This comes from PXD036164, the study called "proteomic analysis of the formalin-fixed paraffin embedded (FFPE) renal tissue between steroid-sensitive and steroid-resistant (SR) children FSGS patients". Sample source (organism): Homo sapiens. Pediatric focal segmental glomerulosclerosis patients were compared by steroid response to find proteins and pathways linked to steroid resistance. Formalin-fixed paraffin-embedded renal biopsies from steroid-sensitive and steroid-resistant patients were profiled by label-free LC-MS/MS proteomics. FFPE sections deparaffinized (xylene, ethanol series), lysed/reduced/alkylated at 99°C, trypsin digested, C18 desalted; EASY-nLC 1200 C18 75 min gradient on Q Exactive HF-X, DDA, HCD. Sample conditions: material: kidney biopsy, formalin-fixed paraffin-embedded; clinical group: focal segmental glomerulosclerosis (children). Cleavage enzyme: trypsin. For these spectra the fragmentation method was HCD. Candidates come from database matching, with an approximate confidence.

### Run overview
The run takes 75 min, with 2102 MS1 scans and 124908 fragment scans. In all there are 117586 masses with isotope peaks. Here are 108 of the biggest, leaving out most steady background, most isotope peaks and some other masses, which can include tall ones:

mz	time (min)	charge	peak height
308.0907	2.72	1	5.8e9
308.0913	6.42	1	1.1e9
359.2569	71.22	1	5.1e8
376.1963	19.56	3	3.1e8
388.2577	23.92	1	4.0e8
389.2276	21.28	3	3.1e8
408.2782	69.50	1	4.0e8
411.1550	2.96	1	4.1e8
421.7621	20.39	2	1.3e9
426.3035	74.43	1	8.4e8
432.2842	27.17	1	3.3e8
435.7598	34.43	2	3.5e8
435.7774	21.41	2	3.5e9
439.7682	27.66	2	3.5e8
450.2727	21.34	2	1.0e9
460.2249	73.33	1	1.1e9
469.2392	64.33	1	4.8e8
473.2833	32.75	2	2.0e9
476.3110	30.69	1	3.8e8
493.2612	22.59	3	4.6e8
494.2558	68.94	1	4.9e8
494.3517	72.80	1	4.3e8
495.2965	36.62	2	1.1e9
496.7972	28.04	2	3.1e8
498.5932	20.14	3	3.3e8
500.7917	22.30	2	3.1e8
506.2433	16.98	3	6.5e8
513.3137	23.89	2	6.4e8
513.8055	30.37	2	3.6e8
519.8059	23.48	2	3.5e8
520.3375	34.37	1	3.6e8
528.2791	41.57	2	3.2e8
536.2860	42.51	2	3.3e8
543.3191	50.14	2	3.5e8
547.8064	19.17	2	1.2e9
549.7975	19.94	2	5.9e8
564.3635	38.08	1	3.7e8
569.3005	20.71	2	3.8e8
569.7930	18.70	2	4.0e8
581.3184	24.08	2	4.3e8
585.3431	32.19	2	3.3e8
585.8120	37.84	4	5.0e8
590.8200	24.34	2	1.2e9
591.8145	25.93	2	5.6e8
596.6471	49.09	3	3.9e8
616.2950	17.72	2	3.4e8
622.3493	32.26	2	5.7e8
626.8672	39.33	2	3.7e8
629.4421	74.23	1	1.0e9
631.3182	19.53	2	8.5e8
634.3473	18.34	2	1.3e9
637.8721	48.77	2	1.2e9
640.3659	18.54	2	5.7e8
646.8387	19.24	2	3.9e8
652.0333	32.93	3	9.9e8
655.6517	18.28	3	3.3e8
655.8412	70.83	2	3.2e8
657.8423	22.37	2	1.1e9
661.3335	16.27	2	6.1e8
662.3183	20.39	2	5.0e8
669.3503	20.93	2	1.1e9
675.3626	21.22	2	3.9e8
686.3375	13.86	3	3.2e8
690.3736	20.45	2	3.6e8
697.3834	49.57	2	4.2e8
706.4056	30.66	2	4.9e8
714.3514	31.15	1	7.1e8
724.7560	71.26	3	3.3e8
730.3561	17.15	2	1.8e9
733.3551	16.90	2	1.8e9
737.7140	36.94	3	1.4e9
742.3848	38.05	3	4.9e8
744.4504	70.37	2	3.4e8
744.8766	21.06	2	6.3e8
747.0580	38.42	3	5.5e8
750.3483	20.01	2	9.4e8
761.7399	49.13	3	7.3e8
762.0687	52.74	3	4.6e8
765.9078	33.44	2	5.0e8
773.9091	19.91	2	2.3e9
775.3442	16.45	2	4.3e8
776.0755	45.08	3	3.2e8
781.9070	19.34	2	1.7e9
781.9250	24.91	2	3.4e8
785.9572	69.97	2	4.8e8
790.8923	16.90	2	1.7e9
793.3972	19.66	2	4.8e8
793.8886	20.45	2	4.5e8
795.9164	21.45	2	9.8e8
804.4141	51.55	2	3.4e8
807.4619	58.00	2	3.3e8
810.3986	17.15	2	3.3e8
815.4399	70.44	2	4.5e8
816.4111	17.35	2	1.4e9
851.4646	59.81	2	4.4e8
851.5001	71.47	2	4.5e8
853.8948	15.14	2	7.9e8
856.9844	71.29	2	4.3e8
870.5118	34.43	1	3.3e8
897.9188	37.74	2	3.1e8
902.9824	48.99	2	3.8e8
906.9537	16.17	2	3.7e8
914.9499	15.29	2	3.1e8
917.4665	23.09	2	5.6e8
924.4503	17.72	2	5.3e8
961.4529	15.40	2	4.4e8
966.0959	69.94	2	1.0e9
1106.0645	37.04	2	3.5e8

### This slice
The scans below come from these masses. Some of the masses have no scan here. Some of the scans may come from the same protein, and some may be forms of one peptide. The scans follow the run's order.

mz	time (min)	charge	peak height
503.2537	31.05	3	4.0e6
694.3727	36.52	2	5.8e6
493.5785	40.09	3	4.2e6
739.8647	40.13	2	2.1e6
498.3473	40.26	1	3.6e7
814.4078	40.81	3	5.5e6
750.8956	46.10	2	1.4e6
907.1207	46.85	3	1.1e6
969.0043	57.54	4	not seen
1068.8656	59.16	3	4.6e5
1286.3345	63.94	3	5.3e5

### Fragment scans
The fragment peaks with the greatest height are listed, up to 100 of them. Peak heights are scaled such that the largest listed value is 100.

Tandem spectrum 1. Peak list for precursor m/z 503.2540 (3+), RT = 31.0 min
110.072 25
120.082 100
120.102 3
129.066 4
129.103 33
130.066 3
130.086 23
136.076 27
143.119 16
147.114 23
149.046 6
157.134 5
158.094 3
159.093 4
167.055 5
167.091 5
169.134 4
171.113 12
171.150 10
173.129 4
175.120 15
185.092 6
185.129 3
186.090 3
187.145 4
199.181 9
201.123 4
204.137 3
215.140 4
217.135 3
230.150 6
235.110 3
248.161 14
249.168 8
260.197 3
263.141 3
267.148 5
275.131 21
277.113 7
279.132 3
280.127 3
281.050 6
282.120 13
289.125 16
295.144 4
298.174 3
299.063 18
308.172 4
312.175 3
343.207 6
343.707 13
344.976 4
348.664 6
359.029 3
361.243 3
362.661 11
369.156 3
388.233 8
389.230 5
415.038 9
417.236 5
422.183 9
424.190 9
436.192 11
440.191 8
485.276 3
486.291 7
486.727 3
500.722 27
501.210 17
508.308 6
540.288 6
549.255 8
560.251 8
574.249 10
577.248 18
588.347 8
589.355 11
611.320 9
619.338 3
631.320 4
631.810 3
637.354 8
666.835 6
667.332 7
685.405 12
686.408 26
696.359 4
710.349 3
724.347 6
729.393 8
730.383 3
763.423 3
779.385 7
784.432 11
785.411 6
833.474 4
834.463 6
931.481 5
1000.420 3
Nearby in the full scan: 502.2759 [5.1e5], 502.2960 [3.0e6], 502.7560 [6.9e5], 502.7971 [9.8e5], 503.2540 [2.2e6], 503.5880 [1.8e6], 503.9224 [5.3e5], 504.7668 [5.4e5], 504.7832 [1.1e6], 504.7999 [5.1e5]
Peak assignments:
110.072	immonium H
120.082	immonium F
129.103	y1-H2O
130.086	y1-NH3
147.114	y1
230.150	y2-H2O
248.161	y2
280.127	b5-H2O++
282.120	b2
289.125	b5++
361.243	y3
362.661	b6++
369.156	b3
422.183	b4-H2O
436.192	b7++
440.191	b4
500.722	b8++
508.308	y4
549.255	a5
574.249	b9++
577.248	b5
619.338	y5-H2O
637.354	y5
784.432	y6
931.481	y7
1000.420	b8
Hits:
1) SH[Carbamidomethyl]SAHFFEFLTK - 40%
2) [Carbamidomethyl]-SHSAHFFEFLTK - 35%
Positional isomers that this scan does not fully resolve.

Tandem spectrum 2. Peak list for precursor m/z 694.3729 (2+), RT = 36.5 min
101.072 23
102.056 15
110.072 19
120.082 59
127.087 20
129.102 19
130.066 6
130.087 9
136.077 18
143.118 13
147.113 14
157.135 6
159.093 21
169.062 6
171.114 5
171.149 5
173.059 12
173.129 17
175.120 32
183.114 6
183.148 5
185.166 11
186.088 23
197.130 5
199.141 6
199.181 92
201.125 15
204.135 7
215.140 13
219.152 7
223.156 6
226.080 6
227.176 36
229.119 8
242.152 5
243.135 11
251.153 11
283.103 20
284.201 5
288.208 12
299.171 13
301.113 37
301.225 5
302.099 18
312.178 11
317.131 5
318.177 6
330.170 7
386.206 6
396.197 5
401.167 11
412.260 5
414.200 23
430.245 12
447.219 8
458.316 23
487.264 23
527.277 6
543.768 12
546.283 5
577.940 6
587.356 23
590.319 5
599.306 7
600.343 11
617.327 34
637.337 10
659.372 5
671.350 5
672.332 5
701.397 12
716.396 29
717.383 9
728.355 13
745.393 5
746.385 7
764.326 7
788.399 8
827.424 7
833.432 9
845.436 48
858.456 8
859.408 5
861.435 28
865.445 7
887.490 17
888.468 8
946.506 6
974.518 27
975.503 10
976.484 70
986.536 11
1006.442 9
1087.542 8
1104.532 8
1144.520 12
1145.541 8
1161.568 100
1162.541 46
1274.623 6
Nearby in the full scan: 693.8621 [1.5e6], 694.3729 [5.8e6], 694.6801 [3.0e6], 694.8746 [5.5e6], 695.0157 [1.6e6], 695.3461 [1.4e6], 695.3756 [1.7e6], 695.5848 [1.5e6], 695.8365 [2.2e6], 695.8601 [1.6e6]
Peak assignments:
101.072	immonium Q
102.056	immonium E
175.120	y1
199.181	a2
227.176	b2
284.201	b3
288.208	y2
299.171	int. LGQ
317.131	int. GQM
412.260	b4
458.316	y4
543.768	y9-H2O++
587.356	y5
672.332	b6
716.396	y6
827.424	y7-H2O
845.436	y7
976.484	y8
1104.532	y9
1144.520	y10-NH3
1161.568	y10
1274.623	y11
Hits:
1) LLGQMEEEGILR - 99%

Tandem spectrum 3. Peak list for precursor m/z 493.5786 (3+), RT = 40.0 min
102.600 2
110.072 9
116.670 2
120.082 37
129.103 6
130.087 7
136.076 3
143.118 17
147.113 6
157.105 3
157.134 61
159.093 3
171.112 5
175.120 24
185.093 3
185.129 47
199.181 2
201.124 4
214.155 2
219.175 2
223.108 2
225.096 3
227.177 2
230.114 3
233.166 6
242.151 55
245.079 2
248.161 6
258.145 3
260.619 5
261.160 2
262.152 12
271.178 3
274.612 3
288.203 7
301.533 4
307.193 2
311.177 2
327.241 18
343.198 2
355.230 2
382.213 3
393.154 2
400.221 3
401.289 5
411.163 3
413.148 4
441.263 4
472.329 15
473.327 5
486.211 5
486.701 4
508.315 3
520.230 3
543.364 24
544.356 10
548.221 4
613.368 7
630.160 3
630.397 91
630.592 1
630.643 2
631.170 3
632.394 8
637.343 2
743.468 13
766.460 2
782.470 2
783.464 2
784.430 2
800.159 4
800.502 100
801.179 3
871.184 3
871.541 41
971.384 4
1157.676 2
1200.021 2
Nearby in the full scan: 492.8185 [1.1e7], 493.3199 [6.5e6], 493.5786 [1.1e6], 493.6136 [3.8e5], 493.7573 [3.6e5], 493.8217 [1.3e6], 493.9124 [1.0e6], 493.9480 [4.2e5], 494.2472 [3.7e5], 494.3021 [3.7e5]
Peak assignments:
110.072	immonium H
120.082	immonium F
129.103	y1-H2O
130.087	y1-NH3
147.113	y1
225.096	a2
248.161	y2
274.612	b5++
393.154	b4-H2O
411.163	b4
486.211	b8++
508.315	y4
520.230	a5
548.221	b5
784.430	y6
971.384	b8
Hits:
1) [Formyl]-SHSAHFFEFLTK - 20%
2) SHS[Formyl]AHFFEFLTK - 10%
Positional isomers that this scan does not fully resolve.

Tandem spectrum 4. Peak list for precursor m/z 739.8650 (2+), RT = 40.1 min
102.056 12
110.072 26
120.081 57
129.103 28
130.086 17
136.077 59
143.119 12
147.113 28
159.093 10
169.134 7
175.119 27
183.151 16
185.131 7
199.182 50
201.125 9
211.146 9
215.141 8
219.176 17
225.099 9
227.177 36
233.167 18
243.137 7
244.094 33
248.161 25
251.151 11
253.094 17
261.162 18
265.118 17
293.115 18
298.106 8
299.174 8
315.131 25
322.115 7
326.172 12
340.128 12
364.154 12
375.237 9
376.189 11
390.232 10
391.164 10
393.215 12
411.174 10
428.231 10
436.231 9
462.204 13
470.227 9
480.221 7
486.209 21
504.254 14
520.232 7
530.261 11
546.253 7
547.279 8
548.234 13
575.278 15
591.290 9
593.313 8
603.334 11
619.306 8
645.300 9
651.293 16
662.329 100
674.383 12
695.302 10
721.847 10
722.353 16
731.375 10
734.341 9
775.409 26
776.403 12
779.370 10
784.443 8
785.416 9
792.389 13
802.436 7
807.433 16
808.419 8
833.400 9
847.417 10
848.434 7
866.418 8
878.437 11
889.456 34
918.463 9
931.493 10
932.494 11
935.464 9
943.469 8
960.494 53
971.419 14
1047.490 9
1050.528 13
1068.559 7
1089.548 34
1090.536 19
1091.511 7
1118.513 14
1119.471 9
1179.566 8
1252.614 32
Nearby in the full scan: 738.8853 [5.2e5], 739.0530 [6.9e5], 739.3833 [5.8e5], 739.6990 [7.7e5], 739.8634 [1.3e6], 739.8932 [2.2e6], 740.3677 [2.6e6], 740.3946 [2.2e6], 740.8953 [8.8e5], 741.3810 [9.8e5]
Peak assignments:
102.056	immonium E
110.072	immonium H
120.081	immonium F
129.103	y1-H2O
130.086	y1-NH3
147.113	y1
225.099	a2
248.161	y2
253.094	b2
322.115	b3-H2O
340.128	b3
486.209	b8++
520.232	a5
548.234	b5
695.302	b6
784.443	y6
931.493	y7
932.494	y7 iso1
971.419	b8
1050.528	y8-H2O
1068.559	y8
Hits:
1) [Formyl]-SHSAHFFEFLTK - 65%

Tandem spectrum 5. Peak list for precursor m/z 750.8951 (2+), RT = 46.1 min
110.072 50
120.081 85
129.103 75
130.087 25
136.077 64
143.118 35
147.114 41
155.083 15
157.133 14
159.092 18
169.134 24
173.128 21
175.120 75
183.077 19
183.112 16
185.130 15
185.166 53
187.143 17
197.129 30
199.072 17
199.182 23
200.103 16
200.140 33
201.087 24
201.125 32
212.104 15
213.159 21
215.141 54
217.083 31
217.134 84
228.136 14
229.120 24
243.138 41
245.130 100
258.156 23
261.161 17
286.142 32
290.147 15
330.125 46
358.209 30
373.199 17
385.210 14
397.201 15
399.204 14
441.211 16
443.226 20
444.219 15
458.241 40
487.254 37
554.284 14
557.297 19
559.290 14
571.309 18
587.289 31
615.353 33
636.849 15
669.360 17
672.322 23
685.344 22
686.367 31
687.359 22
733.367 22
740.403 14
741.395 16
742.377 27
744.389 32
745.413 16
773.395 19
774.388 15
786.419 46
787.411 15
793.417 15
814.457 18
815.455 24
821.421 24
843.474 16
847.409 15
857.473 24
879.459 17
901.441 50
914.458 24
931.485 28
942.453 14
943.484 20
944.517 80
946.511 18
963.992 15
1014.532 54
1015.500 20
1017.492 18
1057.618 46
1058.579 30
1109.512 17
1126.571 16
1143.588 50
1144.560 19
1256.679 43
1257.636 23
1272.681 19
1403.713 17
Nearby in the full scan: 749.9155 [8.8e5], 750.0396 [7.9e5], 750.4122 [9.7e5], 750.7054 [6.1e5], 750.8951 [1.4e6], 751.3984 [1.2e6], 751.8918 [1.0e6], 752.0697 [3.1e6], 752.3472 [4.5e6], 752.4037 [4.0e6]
Peak assignments:
120.081	immonium F
175.120	y1
217.134	a2
245.130	b2
290.147	y2
358.209	b3
441.211	y4-NH3
458.241	y4
487.254	b4
554.284	y5-NH3
571.309	y5
742.377	precursor-NH3++
786.419	y7
901.441	y8
1014.532	y9
1403.713	y12
Hits:
1) PFLELDTNLPAN[Deamidated]R - 99%

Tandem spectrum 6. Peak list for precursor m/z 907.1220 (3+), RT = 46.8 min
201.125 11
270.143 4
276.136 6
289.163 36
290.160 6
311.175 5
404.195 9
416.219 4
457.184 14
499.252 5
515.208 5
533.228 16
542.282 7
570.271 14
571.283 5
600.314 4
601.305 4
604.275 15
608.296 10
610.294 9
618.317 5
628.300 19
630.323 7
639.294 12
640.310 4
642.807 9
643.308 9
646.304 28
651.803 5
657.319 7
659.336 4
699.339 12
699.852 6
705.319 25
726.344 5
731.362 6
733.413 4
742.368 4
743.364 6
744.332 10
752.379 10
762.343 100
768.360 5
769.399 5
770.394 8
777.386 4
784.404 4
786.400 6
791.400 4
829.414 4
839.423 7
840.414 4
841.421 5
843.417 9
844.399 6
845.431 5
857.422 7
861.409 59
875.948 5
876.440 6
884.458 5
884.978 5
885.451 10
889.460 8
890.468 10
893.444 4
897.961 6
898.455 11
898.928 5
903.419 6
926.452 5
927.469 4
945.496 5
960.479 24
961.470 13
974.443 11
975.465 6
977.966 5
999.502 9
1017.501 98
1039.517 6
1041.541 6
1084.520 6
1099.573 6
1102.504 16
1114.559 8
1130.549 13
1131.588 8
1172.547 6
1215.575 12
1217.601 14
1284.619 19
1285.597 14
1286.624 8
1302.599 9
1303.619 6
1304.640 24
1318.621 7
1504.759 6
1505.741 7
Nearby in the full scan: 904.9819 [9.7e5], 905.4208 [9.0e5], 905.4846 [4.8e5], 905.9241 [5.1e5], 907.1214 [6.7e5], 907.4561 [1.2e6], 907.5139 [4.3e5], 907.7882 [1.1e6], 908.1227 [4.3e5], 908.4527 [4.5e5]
Peak assignments:
201.125	int. LS
289.163	y2
311.175	b4-H2O
404.195	y3
416.219	b5
499.252	b6-H2O
533.228	y4
570.271	int. PC[Carbamidomethyl]AQL
600.314	y12-H2O++
604.275	y5
618.317	a7
628.300	b7-H2O
646.304	b7
705.319	y6
743.364	b8
744.332	y7-H2O
762.343	y7
844.399	y8-NH3
861.409	y8
960.479	y9
974.443	b10
999.502	y10-H2O
1017.501	y10
1102.504	b11
1215.575	b12
1217.601	y12
1284.619	b13-H2O
1285.597	b13-NH3
1286.624	y13-H2O
1302.599	b13
1304.640	y13
1504.759	y15
Hits:
1) ALSGSTEPC[Carbamidomethyl]AQLSISSIGVVGTAEDNR - 99%

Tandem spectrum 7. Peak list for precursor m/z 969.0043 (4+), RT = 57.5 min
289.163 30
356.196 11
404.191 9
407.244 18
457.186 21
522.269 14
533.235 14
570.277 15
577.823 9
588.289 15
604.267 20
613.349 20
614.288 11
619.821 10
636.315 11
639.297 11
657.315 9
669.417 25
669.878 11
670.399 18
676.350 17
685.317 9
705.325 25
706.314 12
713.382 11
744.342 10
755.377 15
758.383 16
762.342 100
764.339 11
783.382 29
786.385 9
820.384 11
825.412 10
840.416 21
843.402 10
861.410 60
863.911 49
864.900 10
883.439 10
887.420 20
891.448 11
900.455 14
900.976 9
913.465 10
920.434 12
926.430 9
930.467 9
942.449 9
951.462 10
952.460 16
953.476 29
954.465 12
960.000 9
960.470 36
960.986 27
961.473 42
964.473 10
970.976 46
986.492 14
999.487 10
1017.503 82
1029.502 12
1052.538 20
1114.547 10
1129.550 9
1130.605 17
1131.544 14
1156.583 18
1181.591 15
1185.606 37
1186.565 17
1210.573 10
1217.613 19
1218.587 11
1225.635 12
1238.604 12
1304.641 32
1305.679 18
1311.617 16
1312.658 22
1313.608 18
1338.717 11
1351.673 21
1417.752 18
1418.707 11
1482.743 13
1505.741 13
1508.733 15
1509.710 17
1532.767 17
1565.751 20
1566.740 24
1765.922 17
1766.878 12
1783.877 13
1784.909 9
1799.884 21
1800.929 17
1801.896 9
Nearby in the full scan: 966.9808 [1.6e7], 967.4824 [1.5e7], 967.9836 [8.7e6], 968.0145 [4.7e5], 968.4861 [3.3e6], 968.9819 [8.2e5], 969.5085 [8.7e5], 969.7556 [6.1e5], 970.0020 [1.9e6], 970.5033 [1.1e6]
Compared with scan 6, the neutral mass is about 1153.64 Da heavier. The peaks in common include that scan's y5, y6, y7, y8, y9, y10, y12 and y13.
Peak assignments:
289.163	y2
404.191	y3
457.186	int. PC[Carbamidomethyl]AQ
533.235	y4
570.277	int. PC[Carbamidomethyl]AQL
577.823	b11++
604.267	y5
613.349	b12++
669.417	b6
669.878	b13++
705.325	y6
744.342	y7-H2O
762.342	y7
843.402	y8-H2O
861.410	y8
891.448	b18-H2O++
900.455	b18++
942.449	y9-H2O
960.470	y9
961.473	y9 iso1
964.473	precursor-H2O++++
999.487	y10-H2O
1017.503	y10
1217.613	y12
1304.641	y13
1351.673	y27-NH3++
1417.752	y14
1783.877	b36-H2O++
1799.884	y18-NH3
Hits:
1) VNVTVRPGLAM[Oxidation]ALSGSTEPC[Carbamidomethyl]AQLSISSIGVVGTAEDNR - 90%

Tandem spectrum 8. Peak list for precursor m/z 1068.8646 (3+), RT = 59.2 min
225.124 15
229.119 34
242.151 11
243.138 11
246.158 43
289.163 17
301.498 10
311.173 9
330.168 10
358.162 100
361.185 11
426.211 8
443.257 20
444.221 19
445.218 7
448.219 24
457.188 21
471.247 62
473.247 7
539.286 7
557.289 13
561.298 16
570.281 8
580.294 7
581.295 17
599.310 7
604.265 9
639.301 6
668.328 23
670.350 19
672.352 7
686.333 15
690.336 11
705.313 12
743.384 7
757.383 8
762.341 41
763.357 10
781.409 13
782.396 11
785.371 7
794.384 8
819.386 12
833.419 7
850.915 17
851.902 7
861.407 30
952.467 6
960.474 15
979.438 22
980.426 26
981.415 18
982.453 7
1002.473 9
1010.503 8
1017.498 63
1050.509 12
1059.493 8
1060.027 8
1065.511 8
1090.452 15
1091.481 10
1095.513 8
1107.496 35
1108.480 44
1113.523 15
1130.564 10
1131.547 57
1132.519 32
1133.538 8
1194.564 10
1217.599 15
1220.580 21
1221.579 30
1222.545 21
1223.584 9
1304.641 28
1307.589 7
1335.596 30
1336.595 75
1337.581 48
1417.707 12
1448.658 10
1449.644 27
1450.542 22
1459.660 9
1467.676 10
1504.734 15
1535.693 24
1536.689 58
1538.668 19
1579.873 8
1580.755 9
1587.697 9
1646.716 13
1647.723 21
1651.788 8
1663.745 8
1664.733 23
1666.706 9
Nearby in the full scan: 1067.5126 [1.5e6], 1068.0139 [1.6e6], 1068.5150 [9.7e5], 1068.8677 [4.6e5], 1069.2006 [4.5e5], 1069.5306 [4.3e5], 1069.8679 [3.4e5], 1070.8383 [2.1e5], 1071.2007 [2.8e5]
Relative to scan 7, this peptide measures about 668.42 Da lighter. Recurring here: that scan's y5, y6, y7, y8, y9, y10, y12 and y13.
Peak assignments:
242.151	int. GLA
289.163	y2
557.289	y11-NH3++
604.265	y5
670.350	b7
705.313	y6
757.383	b8
762.341	y7
861.407	y8
960.474	y9
1002.473	b11
1017.498	y10
1113.523	b12-H2O
1130.564	y11
1131.547	b12
1217.599	y12
1304.641	y13
1417.707	y14
1459.660	b15
1504.734	y15
1587.697	b16
Hits:
1) P[Oxidation]GLAMALSGSTEPC[Carbamidomethyl]AQLSISSIGVVGTAEDNR - 65%
2) PGLAM[Oxidation]ALSGSTEPC[Carbamidomethyl]AQLSISSIGVVGTAEDNR - 30%
Positional isomers that this scan does not fully resolve.

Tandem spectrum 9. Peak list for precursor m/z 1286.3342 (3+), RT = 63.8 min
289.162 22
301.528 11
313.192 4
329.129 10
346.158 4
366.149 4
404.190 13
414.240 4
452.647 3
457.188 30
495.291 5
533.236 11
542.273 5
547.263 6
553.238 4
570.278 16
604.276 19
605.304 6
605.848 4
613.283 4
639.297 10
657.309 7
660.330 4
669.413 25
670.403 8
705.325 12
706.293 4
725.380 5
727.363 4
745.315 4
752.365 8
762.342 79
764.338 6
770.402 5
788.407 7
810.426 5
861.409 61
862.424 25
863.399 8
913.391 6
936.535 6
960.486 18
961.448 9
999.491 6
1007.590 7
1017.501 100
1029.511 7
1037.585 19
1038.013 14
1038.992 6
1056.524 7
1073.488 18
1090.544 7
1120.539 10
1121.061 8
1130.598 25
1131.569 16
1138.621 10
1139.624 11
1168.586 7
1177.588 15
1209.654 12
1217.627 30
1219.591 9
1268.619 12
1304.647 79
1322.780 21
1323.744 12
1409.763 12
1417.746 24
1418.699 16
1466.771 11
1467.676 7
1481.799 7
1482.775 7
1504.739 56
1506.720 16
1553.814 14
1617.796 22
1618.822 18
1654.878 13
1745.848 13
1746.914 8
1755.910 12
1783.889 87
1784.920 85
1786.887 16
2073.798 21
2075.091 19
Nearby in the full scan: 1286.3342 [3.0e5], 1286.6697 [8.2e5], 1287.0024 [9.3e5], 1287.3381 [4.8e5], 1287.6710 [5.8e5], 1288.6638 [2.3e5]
Relative to scan 7, the neutral mass is about 16.01 Da lighter. The peaks in common include that scan's y6, y7, y8, y9, y10, y12, y13 and y14.
Peak assignments:
289.162	y2
313.192	b3
329.129	int. PC[Carbamidomethyl]A
404.190	y3
414.240	b4
457.188	int. PC[Carbamidomethyl]AQ
495.291	b5-H2O
533.236	y4
570.278	int. PC[Carbamidomethyl]AQL
604.276	y5
657.309	int. PC[Carbamidomethyl]AQLS
669.413	b6
705.325	y6
745.315	y7-NH3
762.342	y7
861.409	y8
960.486	y9
999.491	y10-H2O
1007.590	b10
1017.501	y10
1056.524	b21++
1120.539	b22++
1130.598	y11
1138.621	b11
1139.624	b11 iso1
1168.586	b23-NH3++
1209.654	b12
1217.627	y12
1304.647	y13
1322.780	b13
1417.746	y14
1504.739	y15
1618.822	b33-NH3++
1654.878	b17
1784.920	b36++
Hits:
1) VNVTVRPGLAMALSGSTEPC[Carbamidomethyl]AQLSISSIGVVGTAEDNR - 99%

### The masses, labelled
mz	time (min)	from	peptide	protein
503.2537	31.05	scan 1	SH[Carbamidomethyl]SAHFFEFLTK (only a guess)	DDT (or a close relative), if the peptide is right
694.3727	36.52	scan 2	LLGQMEEEGILR	PCK1
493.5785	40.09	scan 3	[Formyl]-SHSAHFFEFLTK (only a guess)	DDT (or a close relative), if the peptide is right
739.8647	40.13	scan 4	[Formyl]-SHSAHFFEFLTK (uncertain)	DDT (or a close relative), if the peptide is right
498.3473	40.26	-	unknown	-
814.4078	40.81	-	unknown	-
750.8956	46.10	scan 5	PFLELDTNLPAN[Deamidated]R	DDT (or a close relative)
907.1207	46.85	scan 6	ALSGSTEPC[Carbamidomethyl]AQLSISSIGVVGTAEDNR	DDT (or a close relative)
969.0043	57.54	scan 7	VNVTVRPGLAM[Oxidation]ALSGSTEPC[Carbamidomethyl]AQLSISSIGVVGTAEDNR	DDT (or a close relative)
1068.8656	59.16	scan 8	P[Oxidation]GLAMALSGSTEPC[Carbamidomethyl]AQLSISSIGVVGTAEDNR (site uncertain)	DDT (or a close relative)
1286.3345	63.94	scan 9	VNVTVRPGLAMALSGSTEPC[Carbamidomethyl]AQLSISSIGVVGTAEDNR	DDT (or a close relative)

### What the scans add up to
- Scans 5, 6, 7, 8 and 9: 4 peptides of D-dopachrome decarboxylase (DDT, P30046). These scans cover residues 2-14 and 38-75 of its 118 residues. Each could also come from a close relative. Scans 1, 3 and 4 may belong here too.